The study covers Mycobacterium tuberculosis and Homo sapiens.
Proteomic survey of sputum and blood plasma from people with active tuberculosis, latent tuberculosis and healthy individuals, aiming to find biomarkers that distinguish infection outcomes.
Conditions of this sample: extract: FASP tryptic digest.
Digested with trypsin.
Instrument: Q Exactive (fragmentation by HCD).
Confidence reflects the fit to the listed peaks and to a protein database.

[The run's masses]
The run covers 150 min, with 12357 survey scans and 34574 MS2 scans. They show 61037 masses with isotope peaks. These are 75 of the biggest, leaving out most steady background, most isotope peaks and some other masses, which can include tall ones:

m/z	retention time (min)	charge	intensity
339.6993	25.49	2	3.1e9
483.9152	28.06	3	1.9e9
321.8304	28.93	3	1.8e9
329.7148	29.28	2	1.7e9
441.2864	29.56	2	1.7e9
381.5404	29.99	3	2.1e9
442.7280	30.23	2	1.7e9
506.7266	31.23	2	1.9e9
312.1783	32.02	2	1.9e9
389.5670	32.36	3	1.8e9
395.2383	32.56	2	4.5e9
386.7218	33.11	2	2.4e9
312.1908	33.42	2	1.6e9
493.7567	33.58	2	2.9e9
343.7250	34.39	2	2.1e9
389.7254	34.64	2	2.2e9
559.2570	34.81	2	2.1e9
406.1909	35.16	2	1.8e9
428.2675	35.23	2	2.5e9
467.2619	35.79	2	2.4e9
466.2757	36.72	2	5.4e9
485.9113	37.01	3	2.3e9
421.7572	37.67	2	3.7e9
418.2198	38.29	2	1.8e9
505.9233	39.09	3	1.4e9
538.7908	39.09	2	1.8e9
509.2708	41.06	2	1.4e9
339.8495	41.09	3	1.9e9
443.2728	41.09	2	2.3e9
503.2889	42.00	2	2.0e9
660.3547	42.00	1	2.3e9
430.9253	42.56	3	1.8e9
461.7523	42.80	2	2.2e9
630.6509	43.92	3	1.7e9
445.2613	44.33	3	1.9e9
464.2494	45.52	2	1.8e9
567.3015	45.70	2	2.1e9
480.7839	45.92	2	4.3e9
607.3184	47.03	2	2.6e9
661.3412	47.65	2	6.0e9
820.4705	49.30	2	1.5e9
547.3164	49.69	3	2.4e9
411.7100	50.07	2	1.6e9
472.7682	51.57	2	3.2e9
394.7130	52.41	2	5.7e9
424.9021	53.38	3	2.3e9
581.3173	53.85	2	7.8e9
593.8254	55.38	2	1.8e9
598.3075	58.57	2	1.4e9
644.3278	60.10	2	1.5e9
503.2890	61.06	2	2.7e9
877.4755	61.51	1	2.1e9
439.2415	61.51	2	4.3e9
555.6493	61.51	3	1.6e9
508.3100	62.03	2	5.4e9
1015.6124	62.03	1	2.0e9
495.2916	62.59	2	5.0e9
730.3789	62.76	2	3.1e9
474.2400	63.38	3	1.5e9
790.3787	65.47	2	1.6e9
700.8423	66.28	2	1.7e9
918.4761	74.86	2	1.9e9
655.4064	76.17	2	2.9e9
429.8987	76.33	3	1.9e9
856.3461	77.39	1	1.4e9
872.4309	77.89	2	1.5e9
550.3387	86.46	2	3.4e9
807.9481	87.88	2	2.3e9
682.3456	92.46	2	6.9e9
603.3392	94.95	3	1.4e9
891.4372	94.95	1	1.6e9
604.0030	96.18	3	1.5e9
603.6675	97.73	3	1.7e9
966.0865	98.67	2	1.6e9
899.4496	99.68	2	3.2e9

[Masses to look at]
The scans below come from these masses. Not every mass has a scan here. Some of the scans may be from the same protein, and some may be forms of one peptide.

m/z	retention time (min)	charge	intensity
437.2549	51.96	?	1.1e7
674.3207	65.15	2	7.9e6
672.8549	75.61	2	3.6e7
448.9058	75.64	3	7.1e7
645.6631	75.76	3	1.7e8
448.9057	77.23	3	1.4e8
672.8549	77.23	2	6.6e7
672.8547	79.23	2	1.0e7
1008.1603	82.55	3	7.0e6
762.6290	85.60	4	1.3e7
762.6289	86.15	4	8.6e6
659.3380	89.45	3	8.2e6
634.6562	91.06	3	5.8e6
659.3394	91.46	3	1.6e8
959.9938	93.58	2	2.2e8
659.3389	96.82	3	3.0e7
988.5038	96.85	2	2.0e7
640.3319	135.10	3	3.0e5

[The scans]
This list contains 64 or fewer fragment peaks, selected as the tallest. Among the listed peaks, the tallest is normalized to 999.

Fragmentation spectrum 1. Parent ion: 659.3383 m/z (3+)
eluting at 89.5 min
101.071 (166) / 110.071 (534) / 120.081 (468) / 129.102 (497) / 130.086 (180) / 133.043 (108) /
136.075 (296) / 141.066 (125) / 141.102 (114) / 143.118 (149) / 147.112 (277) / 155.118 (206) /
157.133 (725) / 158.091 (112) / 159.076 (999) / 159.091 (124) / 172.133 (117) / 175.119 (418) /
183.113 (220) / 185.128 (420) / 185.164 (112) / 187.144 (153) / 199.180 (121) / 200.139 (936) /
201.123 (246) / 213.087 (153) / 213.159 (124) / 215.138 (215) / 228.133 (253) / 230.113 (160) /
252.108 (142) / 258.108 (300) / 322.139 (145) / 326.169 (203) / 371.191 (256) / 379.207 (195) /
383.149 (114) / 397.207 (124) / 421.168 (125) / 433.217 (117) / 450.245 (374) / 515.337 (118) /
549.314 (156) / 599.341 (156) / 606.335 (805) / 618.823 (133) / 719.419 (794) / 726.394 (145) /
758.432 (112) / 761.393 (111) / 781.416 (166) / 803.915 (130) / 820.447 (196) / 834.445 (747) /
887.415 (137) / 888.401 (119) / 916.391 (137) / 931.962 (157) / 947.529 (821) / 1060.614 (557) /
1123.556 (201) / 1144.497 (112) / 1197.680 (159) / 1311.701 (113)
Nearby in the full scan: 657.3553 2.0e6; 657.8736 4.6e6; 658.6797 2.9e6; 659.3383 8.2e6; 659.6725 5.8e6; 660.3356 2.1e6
Sequence: IAE[Carbamidomethyl]YMNHLIDIGVAGFR
Match probability: 85%
Close rivals: nothing close
Source protein: Alpha-amylase 1A (AMY1A, P0DUB6) (or a close relative)
Interpreted peaks: y9 (947.529) | y6 (606.335) | y7 (719.419) | y8 (834.445) | a2 (157.133) | y10 (1060.614) | imm. H (110.071) | imm. F (120.081) | b2 (185.128) | y1 (175.119) | y4 (450.245) | internal AE[Carbamidomethyl] (258.108) | imm. Y (136.075) | b3 (371.191) | internal GVA (228.133) | y3 (379.207) | internal AE[Carbamidomethyl]-CO (230.113) | y11 (1197.680) | y16²⁺ (931.962) | y5 (549.314) | y11²⁺ (599.341) | internal NH (252.108) | b7 (916.391) | internal AE[Carbamidomethyl]Y (421.168) | a7 (888.401) | y4-NH3 (433.217) | internal MNH (383.149) | y1-NH3 (158.091)

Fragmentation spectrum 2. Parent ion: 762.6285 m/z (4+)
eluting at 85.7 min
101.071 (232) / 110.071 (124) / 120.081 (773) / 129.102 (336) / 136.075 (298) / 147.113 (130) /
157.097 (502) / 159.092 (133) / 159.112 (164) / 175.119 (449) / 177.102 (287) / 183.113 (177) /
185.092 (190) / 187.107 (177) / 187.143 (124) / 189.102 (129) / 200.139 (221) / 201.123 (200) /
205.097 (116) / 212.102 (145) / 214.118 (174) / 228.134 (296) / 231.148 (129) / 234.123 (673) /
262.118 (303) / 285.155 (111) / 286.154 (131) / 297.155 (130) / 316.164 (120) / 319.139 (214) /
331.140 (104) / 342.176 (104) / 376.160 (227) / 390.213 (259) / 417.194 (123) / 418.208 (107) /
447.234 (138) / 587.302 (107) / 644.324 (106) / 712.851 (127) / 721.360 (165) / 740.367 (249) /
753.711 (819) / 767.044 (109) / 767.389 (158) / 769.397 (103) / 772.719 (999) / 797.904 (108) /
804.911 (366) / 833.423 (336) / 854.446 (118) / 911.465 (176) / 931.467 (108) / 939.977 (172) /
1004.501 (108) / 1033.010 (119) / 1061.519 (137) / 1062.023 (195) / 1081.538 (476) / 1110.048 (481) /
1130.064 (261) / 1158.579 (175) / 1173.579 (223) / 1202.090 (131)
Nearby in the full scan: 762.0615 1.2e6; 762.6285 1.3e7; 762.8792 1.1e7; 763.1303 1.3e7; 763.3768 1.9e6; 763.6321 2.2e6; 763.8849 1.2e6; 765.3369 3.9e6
Sequence: no reliable match

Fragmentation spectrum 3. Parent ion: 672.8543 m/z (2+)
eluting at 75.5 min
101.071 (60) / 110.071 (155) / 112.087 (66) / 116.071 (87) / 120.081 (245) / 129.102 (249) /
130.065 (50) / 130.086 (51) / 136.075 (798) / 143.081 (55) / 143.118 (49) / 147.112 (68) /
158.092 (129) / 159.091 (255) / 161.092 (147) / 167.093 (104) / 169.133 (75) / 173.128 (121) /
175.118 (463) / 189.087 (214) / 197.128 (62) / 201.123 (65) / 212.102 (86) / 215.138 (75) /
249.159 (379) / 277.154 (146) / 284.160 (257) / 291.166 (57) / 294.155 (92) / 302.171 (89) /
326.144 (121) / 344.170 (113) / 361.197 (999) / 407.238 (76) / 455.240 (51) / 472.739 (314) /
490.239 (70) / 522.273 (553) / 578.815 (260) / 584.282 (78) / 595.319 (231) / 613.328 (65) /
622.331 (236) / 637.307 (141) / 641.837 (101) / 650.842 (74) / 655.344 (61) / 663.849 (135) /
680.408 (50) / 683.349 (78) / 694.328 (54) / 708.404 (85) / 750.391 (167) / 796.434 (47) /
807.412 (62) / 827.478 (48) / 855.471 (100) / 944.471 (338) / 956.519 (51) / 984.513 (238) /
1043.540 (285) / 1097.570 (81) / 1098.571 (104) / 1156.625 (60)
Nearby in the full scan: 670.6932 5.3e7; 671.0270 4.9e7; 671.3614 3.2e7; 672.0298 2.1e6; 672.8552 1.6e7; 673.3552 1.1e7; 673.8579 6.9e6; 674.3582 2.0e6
Sequence: TSIVH[Carbamidomethyl]LFEWR
Match probability: 90%
Close rivals: nothing close
Source protein: Alpha-amylase 1A (AMY1A, P0DUB6) (or a close relative)
Interpreted peaks: y2 (361.197) | y7²⁺ (522.273) | y1 (175.118) | y6 (944.471) | y6²⁺ (472.739) | y7 (1043.540) | y8²⁺ (578.815) | b3-H2O (284.160) | imm. W (159.091) | imm. F (120.081) | b8 (984.513) | y9²⁺ (622.331) | b5 (595.319) | b2 (189.087) | y5 (750.391) | imm. H (110.071) | a2 (161.092) | y4 (637.307) | p-H2O²⁺ (663.849) | y1-NH3 (158.092) | internal SI-CO (173.128) | y2-NH3 (344.170) | b7 (855.471) | internal VH[Carbamidomethyl] (294.155) | b3 (302.171) | b6 (708.404) | internal H[Carbamidomethyl]LFE (584.282) | internal IVH[Carbamidomethyl] (407.238) | y3 (490.239) | imm. R-NH3 (112.087) | y9-H2O²⁺ (613.328) | internal SI (201.123) | y8 (1156.625) | internal H[Carbamidomethyl]LF (455.240) | a8 (956.519) | a6 (680.408) | a7 (827.478)

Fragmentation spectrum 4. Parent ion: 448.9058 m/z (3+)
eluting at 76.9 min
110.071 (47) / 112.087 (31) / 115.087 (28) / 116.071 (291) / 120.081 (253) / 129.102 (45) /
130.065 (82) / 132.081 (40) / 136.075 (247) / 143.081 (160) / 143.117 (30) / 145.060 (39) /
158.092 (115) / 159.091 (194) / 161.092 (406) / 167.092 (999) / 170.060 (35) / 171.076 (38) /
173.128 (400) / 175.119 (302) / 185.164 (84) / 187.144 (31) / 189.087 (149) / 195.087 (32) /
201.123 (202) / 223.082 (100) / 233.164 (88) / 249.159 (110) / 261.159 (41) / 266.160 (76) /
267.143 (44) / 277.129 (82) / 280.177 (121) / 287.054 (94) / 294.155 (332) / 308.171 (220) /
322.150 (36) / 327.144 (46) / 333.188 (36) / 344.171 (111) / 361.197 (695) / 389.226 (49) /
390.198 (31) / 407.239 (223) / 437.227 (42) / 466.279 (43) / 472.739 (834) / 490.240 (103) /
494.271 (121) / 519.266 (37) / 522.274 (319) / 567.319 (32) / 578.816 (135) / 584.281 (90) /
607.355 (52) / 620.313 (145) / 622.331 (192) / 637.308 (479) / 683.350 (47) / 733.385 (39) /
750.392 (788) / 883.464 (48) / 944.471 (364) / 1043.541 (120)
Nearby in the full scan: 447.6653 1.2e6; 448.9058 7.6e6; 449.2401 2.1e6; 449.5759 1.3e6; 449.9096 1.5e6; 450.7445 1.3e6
Same neutral mass as scan 3, in a different charge state. The peaks in common include that scan's y4, y5, y6, y6²⁺, y7, y7²⁺, y8²⁺ and y9²⁺.
Sequence: TSIVH[Carbamidomethyl]LFEWR
Match probability: 90%
Close rivals: nothing close
Source protein: Alpha-amylase 1A (AMY1A, P0DUB6) (or a close relative)
Interpreted peaks: y6²⁺ (472.739) | y5 (750.392) | y2 (361.197) | y4 (637.308) | a2 (161.092) | internal SI-CO (173.128) | y6 (944.471) | internal VH[Carbamidomethyl] (294.155) | y7²⁺ (522.274) | y1 (175.119) | imm. F (120.081) | internal IVH[Carbamidomethyl] (407.239) | internal H[Carbamidomethyl]L (308.171) | internal SI (201.123) | imm. W (159.091) | y9²⁺ (622.331) | b2 (189.087) | y8²⁺ (578.816) | internal H[Carbamidomethyl]L-CO (280.177) | internal SIVH[Carbamidomethyl] (494.271) | y7 (1043.541) | y1-NH3 (158.092) | y2-NH3 (344.171) | y3 (490.240) | internal H[Carbamidomethyl]LFE (584.281) | internal LF-CO (233.164) | internal VH[Carbamidomethyl]-CO (266.160) | imm. H (110.071) | internal LF (261.159) | b2-H2O (171.076) | imm. R-NH3 (112.087) | internal LFE (390.198)

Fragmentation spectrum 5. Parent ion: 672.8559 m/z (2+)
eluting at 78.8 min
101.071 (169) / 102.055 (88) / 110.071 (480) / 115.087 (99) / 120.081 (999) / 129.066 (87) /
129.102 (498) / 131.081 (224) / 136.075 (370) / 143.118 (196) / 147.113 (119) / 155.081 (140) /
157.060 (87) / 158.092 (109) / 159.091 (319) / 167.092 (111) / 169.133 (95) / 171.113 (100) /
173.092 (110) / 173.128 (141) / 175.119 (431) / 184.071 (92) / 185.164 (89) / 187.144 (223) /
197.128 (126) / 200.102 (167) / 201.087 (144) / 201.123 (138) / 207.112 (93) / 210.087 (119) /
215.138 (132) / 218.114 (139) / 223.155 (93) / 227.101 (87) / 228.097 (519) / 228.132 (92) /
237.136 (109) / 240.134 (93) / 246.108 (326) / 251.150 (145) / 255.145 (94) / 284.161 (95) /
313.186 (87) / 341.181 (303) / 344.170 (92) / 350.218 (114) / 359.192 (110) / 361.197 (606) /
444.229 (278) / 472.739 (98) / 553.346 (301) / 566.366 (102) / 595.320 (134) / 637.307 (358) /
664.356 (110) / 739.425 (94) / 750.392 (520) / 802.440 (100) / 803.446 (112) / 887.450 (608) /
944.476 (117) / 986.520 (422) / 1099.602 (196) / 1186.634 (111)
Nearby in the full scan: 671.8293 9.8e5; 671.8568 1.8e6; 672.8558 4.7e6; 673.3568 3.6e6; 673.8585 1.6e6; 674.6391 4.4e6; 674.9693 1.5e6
Same neutral mass as scan 4, at another charge, but 2 min later. A modification may sit on another residue here, which would move the fragments between the two sites. The peaks in common include that scan's y1, y2, y4 and y5.
Sequence: [Carbamidomethyl]-TSIVHLFEWR
Match probability: 85%
Close rivals: nothing close
Source protein: Alpha-amylase 1A (AMY1A, P0DUB6) (or a close relative)
Interpreted peaks: imm. F (120.081) | y6 (887.450) | y2 (361.197) | y5 (750.392) | b2-H2O (228.097) | imm. H (110.071) | y1 (175.119) | y7 (986.520) | y4 (637.307) | b2 (246.108) | imm. W (159.091) | b3-H2O (341.181) | y6²⁺ (444.229) | a1 (131.081) | y8 (1099.602) | internal HL (251.150) | internal SI-CO (173.128) | a2 (218.114) | internal SI (201.123) | b5 (595.320) | internal IVH (350.218) | y9 (1186.634) | b3 (359.192) | internal VH (237.136) | y1-NH3 (158.092) | internal HL-CO (223.155) | y2-NH3 (344.170) | imm. E (102.055)

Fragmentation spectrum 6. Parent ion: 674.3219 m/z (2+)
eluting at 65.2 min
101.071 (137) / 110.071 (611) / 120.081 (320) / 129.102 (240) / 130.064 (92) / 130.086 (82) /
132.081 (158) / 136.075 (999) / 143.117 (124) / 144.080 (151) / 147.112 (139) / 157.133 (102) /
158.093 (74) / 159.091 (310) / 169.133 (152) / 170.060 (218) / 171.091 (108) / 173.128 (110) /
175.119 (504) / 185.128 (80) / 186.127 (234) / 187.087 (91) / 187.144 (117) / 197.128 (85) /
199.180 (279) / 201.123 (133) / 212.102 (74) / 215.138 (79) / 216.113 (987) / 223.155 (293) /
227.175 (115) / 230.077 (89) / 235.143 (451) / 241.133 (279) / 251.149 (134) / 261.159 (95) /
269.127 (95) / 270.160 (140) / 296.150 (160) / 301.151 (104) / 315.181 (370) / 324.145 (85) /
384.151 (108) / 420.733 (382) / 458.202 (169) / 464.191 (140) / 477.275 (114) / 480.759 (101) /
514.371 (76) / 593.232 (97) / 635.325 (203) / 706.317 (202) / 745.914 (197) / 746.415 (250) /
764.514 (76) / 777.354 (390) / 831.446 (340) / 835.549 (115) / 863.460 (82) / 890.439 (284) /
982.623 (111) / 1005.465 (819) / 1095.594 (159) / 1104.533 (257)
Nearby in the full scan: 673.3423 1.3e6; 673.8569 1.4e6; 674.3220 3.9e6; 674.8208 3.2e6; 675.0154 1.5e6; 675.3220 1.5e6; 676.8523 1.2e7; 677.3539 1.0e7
Sequence: [Carbamidomethyl]-WVDIALEC[Carbamidomethyl]ER
Match probability: 85%
Close rivals: nothing close
Source protein: Alpha-amylase 1A (AMY1A, P0DUB6) (or a close relative)
Interpreted peaks: a1 (216.113) | y8 (1005.465) | y1 (175.119) | y6 (777.354) | a2 (315.181) | imm. W (159.091) | y7 (890.439) | y9 (1104.533) | y5 (706.317) | b3 (458.202) | y3 (464.191) | y4 (593.232) | y1-NH3 (158.093)

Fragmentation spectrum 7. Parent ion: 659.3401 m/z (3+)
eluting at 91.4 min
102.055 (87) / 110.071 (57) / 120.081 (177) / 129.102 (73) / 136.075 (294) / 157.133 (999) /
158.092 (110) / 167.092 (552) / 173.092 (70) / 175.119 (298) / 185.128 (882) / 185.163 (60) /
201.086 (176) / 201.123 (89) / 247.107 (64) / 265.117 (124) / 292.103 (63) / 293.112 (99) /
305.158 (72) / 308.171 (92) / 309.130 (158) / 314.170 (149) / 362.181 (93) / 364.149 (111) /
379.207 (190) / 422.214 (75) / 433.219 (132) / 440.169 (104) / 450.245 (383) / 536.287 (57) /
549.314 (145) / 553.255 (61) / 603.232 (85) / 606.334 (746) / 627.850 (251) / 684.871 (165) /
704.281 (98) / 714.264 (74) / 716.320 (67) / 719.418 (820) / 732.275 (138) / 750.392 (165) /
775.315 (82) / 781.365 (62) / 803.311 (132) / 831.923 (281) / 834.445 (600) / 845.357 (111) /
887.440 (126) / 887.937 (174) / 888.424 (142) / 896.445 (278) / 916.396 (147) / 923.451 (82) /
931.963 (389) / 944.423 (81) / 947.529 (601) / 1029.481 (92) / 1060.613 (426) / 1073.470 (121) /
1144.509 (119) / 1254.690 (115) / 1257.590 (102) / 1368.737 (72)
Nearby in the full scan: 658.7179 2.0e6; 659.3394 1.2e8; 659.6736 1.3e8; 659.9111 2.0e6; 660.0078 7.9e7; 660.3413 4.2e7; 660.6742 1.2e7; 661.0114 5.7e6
Same precursor as scan 1, but 2 min later. A modification may sit on another residue here, which would move the fragments between the two sites. Shared peaks include that scan's y4, y5, y6, y7, y8, y9, y10 and y16²⁺.
Sequence: IAEYMNH[Carbamidomethyl]LIDIGVAGFR
Match probability: 90%
Close rivals: nothing close
Source protein: Alpha-amylase 1A (AMY1A, P0DUB6) (or a close relative)
Interpreted peaks: a2 (157.133) | b2 (185.128) | y7 (719.418) | y6 (606.334) | y9 (947.529) | y8 (834.445) | y10 (1060.613) | y16²⁺ (931.963) | y4 (450.245) | y1 (175.119) | imm. Y (136.075) | y14²⁺ (831.923) | y15²⁺ (896.445) | y11²⁺ (627.850) | y3 (379.207) | imm. F (120.081) | internal AE (201.086) | y15-NH3²⁺ (887.937) | y13²⁺ (750.392) | y12²⁺ (684.871) | internal NH[Carbamidomethyl] (309.130) | b3 (314.170) | b7 (916.396) | y5 (549.314) | y4-NH3 (433.219) | y15-H2O²⁺ (887.440) | internal EY-CO (265.117) | y11 (1254.690) | internal AEY (364.149) | y1-NH3 (158.092) | internal MNH[Carbamidomethyl] (440.169) | b10 (1257.590) | internal EY (293.112) | y3-NH3 (362.181) | internal H[Carbamidomethyl]L (308.171) | b8 (1029.481) | imm. E (102.055) | internal YMNH[Carbamidomethyl] (603.232) | y16-NH3²⁺ (923.451) | internal NH[Carbamidomethyl]L (422.214) | y2-NH3 (305.158) | y12 (1368.737) | internal AE-CO (173.092) | internal MNH[Carbamidomethyl]L (553.255) | imm. H (110.071)

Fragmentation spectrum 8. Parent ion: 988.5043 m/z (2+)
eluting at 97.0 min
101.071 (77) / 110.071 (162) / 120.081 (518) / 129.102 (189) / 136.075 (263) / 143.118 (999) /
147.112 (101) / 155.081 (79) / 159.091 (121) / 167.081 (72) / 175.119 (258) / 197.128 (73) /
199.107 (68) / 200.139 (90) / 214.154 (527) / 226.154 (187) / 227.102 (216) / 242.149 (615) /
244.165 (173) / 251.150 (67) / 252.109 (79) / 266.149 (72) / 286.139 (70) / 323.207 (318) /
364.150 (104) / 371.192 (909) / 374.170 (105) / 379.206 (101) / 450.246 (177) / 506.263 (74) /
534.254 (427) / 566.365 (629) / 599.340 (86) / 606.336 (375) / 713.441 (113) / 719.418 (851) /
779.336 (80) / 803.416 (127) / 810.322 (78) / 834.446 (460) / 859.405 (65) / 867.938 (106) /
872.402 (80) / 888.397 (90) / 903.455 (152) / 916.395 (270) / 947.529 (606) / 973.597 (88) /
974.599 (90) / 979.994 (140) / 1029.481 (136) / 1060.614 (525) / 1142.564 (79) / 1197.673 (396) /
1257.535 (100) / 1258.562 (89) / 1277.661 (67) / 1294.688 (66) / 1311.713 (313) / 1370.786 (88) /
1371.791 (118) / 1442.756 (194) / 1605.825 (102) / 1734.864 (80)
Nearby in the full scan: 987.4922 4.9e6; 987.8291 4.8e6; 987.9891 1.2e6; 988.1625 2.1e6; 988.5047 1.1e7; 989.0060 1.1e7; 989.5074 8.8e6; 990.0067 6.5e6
Same neutral mass as scan 1, in a different charge state, but 8 min later. A modification may sit on another residue here, which would move the fragments between the two sites. The peaks in common include scan 1's y4, y6, y7, y8, y9, y10, y11 and y11²⁺.
Sequence: [Carbamidomethyl]-IAEYMNHLIDIGVAGFR
Match probability: 85%
Close rivals: nothing close
Source protein: Alpha-amylase 1A (AMY1A, P0DUB6) (or a close relative)
Interpreted peaks: a1 (143.118) | b3 (371.192) | y7 (719.418) | b2 (242.149) | y9 (947.529) | a2 (214.154) | y10 (1060.614) | imm. F (120.081) | y8 (834.446) | b4 (534.254) | y11 (1197.673) | y6 (606.336) | y12 (1311.713) | b7 (916.395) | imm. Y (136.075) | y1 (175.119) | y13 (1442.756) | y4 (450.246) | imm. H (110.071) | y16²⁺ (903.455) | p-NH3²⁺ (979.994) | b8 (1029.481) | y14²⁺ (803.416) | y15²⁺ (867.938) | internal AEY (364.150) | y14 (1605.825) | y3 (379.206) | a7 (888.397) | y11²⁺ (599.340) | y15 (1734.864) | b6 (779.336) | b9 (1142.564) | internal NH (252.109) | a4 (506.263) | internal DIG (286.139) | internal HL (251.150) | y12-NH3 (1294.688)

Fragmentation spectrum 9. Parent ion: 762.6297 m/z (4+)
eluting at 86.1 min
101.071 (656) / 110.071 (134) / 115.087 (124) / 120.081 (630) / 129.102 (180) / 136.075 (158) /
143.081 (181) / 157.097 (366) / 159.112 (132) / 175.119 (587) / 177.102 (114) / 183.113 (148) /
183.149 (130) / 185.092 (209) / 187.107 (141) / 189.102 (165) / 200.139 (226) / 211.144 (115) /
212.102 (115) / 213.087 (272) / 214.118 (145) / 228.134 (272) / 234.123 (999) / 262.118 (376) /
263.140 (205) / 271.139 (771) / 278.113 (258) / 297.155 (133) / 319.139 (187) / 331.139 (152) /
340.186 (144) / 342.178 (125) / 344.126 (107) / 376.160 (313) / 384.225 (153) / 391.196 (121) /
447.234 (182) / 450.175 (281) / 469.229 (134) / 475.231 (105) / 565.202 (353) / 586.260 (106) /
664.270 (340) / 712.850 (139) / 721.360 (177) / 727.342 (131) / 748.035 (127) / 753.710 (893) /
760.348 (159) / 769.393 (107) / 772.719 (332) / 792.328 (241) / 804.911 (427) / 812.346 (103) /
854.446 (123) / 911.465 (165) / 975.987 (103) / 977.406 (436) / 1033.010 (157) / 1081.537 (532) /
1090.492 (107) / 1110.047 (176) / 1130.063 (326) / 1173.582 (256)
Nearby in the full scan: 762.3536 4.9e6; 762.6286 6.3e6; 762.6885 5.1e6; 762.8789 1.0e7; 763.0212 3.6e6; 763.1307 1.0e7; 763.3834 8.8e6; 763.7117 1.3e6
Sequence: [Carbamidomethyl]-GFGGVQVSPPNENVAIHNPFRPWWER
Match probability: 70%
Close rivals: nothing close
Source protein: Alpha-amylase 1A (AMY1A, P0DUB6) (or a close relative), if the peptide is right
Interpreted peaks: a2 (234.123) | y18³⁺ (753.710) | imm. Q (101.071) | imm. F (120.081) | y1 (175.119) | y17²⁺ (1081.537) | y12²⁺ (804.911) | b2 (262.118) | internal GV (157.097) | y18²⁺ (1130.063) | b4 (376.160) | internal VQ (228.134) | y8 (1173.582) | internal VQ-CO (200.139) | internal SP (185.092) | b3 (319.139) | a5 (447.234) | internal GV-CO (129.102) | y17³⁺ (721.360) | y14²⁺ (911.465) | y16²⁺ (1033.010) | internal GVQV (384.225) | internal NV (214.118) | internal VS (187.107) | y10²⁺ (712.850) | imm. H (110.071) | internal VS-CO (159.112) | internal GGVQ (342.178) | y13²⁺ (854.446) | internal PN (212.102) | y11²⁺ (769.393) | b6-NH3 (586.260) | b5 (475.231) | y15²⁺ (975.987)

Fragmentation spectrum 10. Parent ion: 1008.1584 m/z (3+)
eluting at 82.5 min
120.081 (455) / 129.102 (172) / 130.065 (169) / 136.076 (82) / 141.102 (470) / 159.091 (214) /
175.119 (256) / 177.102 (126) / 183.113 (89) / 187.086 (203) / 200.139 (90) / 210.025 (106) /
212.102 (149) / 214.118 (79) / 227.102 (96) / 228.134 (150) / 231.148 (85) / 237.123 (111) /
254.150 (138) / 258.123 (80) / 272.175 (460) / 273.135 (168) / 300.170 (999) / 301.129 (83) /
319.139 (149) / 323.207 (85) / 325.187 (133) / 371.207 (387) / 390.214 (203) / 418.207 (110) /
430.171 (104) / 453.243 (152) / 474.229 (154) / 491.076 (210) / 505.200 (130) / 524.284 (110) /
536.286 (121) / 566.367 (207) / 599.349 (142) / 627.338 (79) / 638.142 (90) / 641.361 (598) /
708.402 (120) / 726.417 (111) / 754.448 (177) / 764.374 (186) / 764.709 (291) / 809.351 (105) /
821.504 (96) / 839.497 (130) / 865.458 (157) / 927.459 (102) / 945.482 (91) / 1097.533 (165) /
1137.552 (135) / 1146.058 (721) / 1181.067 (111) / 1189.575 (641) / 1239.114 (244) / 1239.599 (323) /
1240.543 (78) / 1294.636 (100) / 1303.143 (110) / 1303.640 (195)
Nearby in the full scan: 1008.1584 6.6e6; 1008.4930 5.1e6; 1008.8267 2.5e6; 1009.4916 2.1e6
Sequence: GFGGVQVSPPNENVAIHNPFRPWW[Dioxidation]ER
Match probability: 20%
Close rivals: GFGGVQVSPPNENVAIHNPFRPW[Dioxidation]WER - 15%
The site of the modification is ambiguous.
Source protein: Alpha-amylase 1A (AMY1A, P0DUB6) (or a close relative), if the peptide is right
Interpreted peaks under the best match: y18²⁺ (1146.058) | y19²⁺ (1189.575) | imm. F (120.081) | y1 (175.119) | y20²⁺ (1239.114) | imm. W (159.091) | a5 (390.214) | b2-H2O (187.086) | y21²⁺ M+1 (1303.640) | y17²⁺ (1097.533) | b4 (319.139) | y18-NH3²⁺ (1137.552) | y3-NH3 (505.200) | a2 (177.102) | y19-NH3²⁺ (1181.067) | b5 (418.207) | y21²⁺ (1303.143) | y14²⁺ (927.459) | y21-NH3²⁺ (1294.636) | b4-H2O (301.129) | internal GGV (214.118)

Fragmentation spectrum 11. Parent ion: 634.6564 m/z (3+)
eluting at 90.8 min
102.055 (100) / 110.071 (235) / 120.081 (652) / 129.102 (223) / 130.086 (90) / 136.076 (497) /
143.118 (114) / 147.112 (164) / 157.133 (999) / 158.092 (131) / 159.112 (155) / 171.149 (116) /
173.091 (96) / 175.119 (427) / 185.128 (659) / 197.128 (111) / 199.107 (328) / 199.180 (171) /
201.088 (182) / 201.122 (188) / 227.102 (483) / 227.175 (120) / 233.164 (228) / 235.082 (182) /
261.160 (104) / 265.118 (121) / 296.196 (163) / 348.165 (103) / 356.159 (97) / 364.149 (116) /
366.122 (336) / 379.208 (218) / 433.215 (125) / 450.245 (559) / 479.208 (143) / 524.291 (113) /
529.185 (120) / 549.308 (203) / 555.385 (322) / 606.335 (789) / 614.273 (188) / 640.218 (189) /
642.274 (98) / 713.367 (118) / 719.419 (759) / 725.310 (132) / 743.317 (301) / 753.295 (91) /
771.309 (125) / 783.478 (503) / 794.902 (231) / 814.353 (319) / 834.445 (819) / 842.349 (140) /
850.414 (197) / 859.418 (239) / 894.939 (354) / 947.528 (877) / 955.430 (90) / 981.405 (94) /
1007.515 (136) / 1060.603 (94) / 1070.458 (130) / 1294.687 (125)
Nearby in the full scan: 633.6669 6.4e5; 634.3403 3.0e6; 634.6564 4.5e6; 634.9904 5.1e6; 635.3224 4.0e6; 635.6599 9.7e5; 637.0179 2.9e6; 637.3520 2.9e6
Compared with scan 1, the neutral mass is about 74.05 Da lighter. Recurring here: that scan's y3, y4, y5, y6, y7, y8, y9 and y10. Moved by the same mass, divided by the ion's charge: that scan's b7 to 842.349, y16²⁺ to 894.939.
Sequence: IAEYMN[Ammonia-loss]HLIDIGVAGFR
Match probability: 70%
Close rivals: nothing close
Source protein: Alpha-amylase 1A (AMY1A, P0DUB6) (or a close relative), if the peptide is right
Interpreted peaks: a2 (157.133) | y9 (947.528) | y8 (834.445) | y6 (606.335) | y7 (719.419) | b2 (185.128) | imm. F (120.081) | y4 (450.245) | imm. Y (136.076) | y1 (175.119) | y16²⁺ (894.939) | internal MN[Ammonia-loss]H (366.122) | a7 (814.353) | y15²⁺ (859.418) | imm. H (110.071) | y14²⁺ (794.902) | y3 (379.208) | y5 (549.308) | y15-H2O²⁺ (850.414) | internal AE (201.088) | internal N[Ammonia-loss]H (235.082) | internal LI-CO (199.180) | internal MN[Ammonia-loss]HL (479.208) | b7 (842.349) | y1-NH3 (158.092) | y12 (1294.687) | y4-NH3 (433.215) | internal YMN[Ammonia-loss]H (529.185) | internal LI (227.175) | y13²⁺ (713.367) | internal AEY (364.149) | internal N[Ammonia-loss]HL (348.165) | imm. E (102.055) | internal AE-CO (173.091) | y10 (1060.603) | b8 (955.430)

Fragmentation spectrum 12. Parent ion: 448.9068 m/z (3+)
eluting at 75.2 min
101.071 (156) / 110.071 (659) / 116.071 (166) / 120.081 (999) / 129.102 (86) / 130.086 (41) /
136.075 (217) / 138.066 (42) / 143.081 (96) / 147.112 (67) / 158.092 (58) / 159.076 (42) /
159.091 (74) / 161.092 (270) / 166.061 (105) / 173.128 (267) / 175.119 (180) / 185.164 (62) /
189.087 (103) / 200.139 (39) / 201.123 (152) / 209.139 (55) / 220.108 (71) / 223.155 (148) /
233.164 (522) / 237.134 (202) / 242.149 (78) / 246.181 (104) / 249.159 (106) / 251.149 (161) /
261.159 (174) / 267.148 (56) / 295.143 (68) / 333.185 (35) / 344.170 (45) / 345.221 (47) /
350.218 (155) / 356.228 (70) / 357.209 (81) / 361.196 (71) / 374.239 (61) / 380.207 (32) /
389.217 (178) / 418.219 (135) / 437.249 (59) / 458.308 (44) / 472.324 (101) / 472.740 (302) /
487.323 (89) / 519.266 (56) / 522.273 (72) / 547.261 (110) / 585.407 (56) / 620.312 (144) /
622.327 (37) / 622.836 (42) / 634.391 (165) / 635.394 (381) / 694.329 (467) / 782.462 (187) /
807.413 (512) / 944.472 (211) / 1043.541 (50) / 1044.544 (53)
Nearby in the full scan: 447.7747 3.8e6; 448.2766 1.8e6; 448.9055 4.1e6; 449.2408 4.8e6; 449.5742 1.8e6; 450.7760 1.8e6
The same precursor as scan 4, but 2 min earlier. A modification may sit on another residue here, which would move the fragments between the two sites. Recurring here: scan 4's b2, y1, y2, y6, y6²⁺, y7, y7²⁺ and y9²⁺.
Sequence: TSIVHLFE[Carbamidomethyl]WR
Match probability: 75%
Close rivals: nothing close
Source protein: Alpha-amylase 1A (AMY1A, P0DUB6) (or a close relative), if the peptide is right
Interpreted peaks: imm. F (120.081) | imm. H (110.071) | internal LF-CO (233.164) | y5 (807.413) | y4 (694.329) | y6²⁺ (472.740) | a2 (161.092) | internal SI-CO (173.128) | y6 (944.472) | internal VH (237.134) | y1 (175.119) | internal LF (261.159) | internal HL (251.149) | internal IVH (350.218) | internal SI (201.123) | internal HL-CO (223.155) | y3 (547.261) | b2 (189.087) | imm. W (159.091) | y7²⁺ (522.273) | y2 (361.196) | internal SIVH (437.249) | y1-NH3 (158.092) | internal VH-CO (209.139) | y7 M+1 (1044.544) | y7 (1043.541) | y2-NH3 (344.170) | y9²⁺ (622.327)

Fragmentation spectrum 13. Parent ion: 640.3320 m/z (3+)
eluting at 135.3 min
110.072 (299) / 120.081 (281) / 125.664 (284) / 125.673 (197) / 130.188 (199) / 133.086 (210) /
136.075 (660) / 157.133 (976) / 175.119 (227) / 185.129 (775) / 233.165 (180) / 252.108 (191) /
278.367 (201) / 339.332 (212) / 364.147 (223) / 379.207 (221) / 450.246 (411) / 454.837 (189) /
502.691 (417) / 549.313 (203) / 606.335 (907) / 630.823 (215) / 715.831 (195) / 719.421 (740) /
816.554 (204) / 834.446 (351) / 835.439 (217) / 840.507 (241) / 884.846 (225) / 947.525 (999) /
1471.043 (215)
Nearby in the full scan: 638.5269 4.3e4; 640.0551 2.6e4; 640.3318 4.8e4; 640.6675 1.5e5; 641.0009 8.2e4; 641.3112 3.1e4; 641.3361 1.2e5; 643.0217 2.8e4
Relative to scan 1, this peptide measures about 57.02 Da lighter. Recurring here: scan 1's y1, y3, y4, y5, y6, y7, y8 and y9.
Sequence: IAEYMNHLIDIGVAGFR
Match probability: 99%
Close rivals: nothing close
Source protein: Alpha-amylase 1A (AMY1A, P0DUB6) (or a close relative)
Interpreted peaks: y9 (947.525) | a2 (157.133) | y6 (606.335) | b2 (185.129) | y7 (719.421) | imm. Y (136.075) | y4 (450.246) | y8 (834.446) | imm. H (110.072) | imm. F (120.081) | y1 (175.119) | internal AEY (364.147) | y3 (379.207) | y5 (549.313) | internal NH (252.108)

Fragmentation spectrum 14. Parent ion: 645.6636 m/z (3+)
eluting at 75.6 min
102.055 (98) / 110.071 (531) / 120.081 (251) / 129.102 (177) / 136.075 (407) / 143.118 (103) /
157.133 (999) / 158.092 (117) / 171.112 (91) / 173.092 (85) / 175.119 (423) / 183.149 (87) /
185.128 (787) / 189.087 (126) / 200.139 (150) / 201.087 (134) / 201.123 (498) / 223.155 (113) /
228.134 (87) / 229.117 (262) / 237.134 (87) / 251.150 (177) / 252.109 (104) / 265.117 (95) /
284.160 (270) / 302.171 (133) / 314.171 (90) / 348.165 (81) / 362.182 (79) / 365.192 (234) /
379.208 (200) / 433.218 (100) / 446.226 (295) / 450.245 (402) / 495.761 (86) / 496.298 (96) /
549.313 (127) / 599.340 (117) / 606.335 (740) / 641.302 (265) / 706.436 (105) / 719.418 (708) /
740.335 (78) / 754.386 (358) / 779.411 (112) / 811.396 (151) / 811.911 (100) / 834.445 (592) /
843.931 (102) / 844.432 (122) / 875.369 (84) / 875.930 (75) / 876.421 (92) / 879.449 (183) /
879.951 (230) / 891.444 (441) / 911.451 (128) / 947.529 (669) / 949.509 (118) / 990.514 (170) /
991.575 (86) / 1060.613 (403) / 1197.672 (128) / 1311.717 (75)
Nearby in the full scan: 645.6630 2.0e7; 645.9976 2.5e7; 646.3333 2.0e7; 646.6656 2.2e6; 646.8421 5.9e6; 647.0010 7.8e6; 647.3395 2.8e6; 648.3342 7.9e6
Against scan 13, the neutral mass is about 15.99 Da heavier. Recurring here: scan 13's y1, y3, y4, y5, y6, y7, y8 and y9.
Sequence: IAEYM[Oxidation]NHLIDIGVAGFR
Match probability: 99%
Close rivals: nothing close
Source protein: Alpha-amylase 1A (AMY1A, P0DUB6) (or a close relative)
Interpreted peaks: a2 (157.133) | b2 (185.128) | y6 (606.335) | y7 (719.418) | y9 (947.529) | y8 (834.445) | imm. H (110.071) | internal ID-CO (201.123) | y1 (175.119) | imm. Y (136.075) | y10 (1060.613) | y4 (450.245) | internal ID (229.117) | imm. F (120.081) | internal NHL (365.192) | y16-CH4SO²⁺ M+1 (879.951) | y3 (379.208) | y16-CH4SO²⁺ (879.449) | internal HL (251.150) | internal AE (201.087) | y16²⁺ (911.451) | y11 (1197.672) | y5 (549.313) | y15-CH4SO²⁺ M+1 (844.432) | y1-NH3 (158.092) | y11²⁺ (599.340) | internal HL-CO (223.155) | internal NH (252.109) | internal IG-CO (143.118) | y15-CH4SO²⁺ (843.931) | y4-NH3 (433.218) | imm. E (102.055) | internal IG (171.112) | b3 (314.171) | internal GVA (228.134) | internal AE-CO (173.092) | b7 (875.369) | y3-NH3 (362.182) | y12 (1311.717) | y15²⁺ (875.930)

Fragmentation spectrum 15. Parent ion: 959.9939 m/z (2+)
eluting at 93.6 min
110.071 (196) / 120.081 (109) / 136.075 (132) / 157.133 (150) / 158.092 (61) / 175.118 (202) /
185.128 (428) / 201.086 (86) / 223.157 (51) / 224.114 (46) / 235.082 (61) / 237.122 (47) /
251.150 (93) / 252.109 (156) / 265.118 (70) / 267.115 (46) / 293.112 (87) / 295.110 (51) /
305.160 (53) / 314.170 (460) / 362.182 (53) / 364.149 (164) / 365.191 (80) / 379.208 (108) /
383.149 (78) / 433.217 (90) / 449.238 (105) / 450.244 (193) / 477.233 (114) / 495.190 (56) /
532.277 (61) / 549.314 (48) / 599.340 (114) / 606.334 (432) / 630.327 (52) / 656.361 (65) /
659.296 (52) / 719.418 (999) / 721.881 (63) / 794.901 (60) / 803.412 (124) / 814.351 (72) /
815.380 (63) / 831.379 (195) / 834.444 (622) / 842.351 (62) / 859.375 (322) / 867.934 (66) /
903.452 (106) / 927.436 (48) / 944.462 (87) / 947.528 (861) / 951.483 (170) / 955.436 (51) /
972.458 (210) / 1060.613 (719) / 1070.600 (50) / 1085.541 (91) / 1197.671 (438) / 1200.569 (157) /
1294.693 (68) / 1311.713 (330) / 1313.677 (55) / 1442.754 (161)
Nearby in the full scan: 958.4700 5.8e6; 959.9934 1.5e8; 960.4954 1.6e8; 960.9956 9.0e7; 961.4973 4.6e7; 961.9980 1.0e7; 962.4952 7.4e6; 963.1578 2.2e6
Same neutral mass as scan 13, at another charge, but 42 min earlier. Recurring here: that scan's y1, y3, y4, y5, y6, y7, y8 and y9.
Sequence: IAEYMNHLIDIGVAGFR
Match probability: 99%
Close rivals: nothing close
Source protein: Alpha-amylase 1A (AMY1A, P0DUB6) (or a close relative)
Interpreted peaks: y7 (719.418) | y9 (947.528) | y10 (1060.613) | y8 (834.444) | b3 (314.170) | y11 (1197.671) | y6 (606.334) | b2 (185.128) | y12 (1311.713) | b7 (859.375) | b8 (972.458) | y1 (175.118) | imm. H (110.071) | a7 (831.379) | y4 (450.244) | p-NH3²⁺ (951.483) | internal AEY (364.149) | y13 (1442.754) | b10 (1200.569) | internal NH (252.109) | a2 (157.133) | imm. Y (136.075) | y14²⁺ (803.412) | b4 (477.233) | y11²⁺ (599.340) | imm. F (120.081) | y3 (379.208) | y16²⁺ (903.452) | a4 (449.238) | internal HL (251.150) | b9 (1085.541) | y4-NH3 (433.217) | a8 (944.462) | internal EY (293.112) | internal AE (201.086) | internal NHL (365.191) | internal MNH (383.149) | internal EY-CO (265.118) | y12-NH3 (1294.693) | y15²⁺ (867.934) | y12²⁺ (656.361) | y13²⁺ (721.881) | b7-NH3 (842.351) | y1-NH3 (158.092) | y14-NH3²⁺ (794.901) | internal AEYM (495.190) | y2-NH3 (305.160) | y3-NH3 (362.182) | internal YM (295.110) | internal HL-CO (223.157) | b8-NH3 (955.436) | y5 (549.314) | internal YM-CO (267.115) | internal NH-CO (224.114)

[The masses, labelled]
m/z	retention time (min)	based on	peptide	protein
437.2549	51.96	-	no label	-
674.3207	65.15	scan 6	[Carbamidomethyl]-WVDIALEC[Carbamidomethyl]ER	AMY1A (or a close relative)
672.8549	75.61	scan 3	TSIVH[Carbamidomethyl]LFEWR	AMY1A (or a close relative)
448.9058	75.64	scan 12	TSIVHLFE[Carbamidomethyl]WR (uncertain)	AMY1A (or a close relative), if the peptide is right
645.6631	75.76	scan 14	IAEYM[Oxidation]NHLIDIGVAGFR	AMY1A (or a close relative)
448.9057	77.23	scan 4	TSIVH[Carbamidomethyl]LFEWR	AMY1A (or a close relative)
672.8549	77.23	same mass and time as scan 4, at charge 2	TSIVH[Carbamidomethyl]LFEWR	AMY1A (or a close relative)
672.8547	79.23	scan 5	[Carbamidomethyl]-TSIVHLFEWR	AMY1A (or a close relative)
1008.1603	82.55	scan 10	GFGGVQVSPPNENVAIHNPFRPWW[Dioxidation]ER (only a guess)	AMY1A (or a close relative), if the peptide is right
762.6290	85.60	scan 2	no label	-
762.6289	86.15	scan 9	[Carbamidomethyl]-GFGGVQVSPPNENVAIHNPFRPWWER (uncertain)	AMY1A (or a close relative), if the peptide is right
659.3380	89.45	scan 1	IAE[Carbamidomethyl]YMNHLIDIGVAGFR	AMY1A (or a close relative)
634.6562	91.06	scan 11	IAEYMN[Ammonia-loss]HLIDIGVAGFR (uncertain)	AMY1A (or a close relative), if the peptide is right
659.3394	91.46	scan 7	IAEYMNH[Carbamidomethyl]LIDIGVAGFR	AMY1A (or a close relative)
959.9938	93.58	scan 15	IAEYMNHLIDIGVAGFR	AMY1A (or a close relative)
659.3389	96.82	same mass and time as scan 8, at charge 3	[Carbamidomethyl]-IAEYMNHLIDIGVAGFR	AMY1A (or a close relative)
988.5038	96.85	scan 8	[Carbamidomethyl]-IAEYMNHLIDIGVAGFR	AMY1A (or a close relative)
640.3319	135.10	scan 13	IAEYMNHLIDIGVAGFR	AMY1A (or a close relative)

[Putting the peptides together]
- Scans 1, 3, 4, 5, 6, 7, 8, 13, 14 and 15: 3 peptides of Alpha-amylase 1A (AMY1A, P0DUB6). These scans cover residues 26-45 and 194-210 of its 511 residues. Each could also come from a close relative. Scans 9, 10, 11 and 12 may belong here too.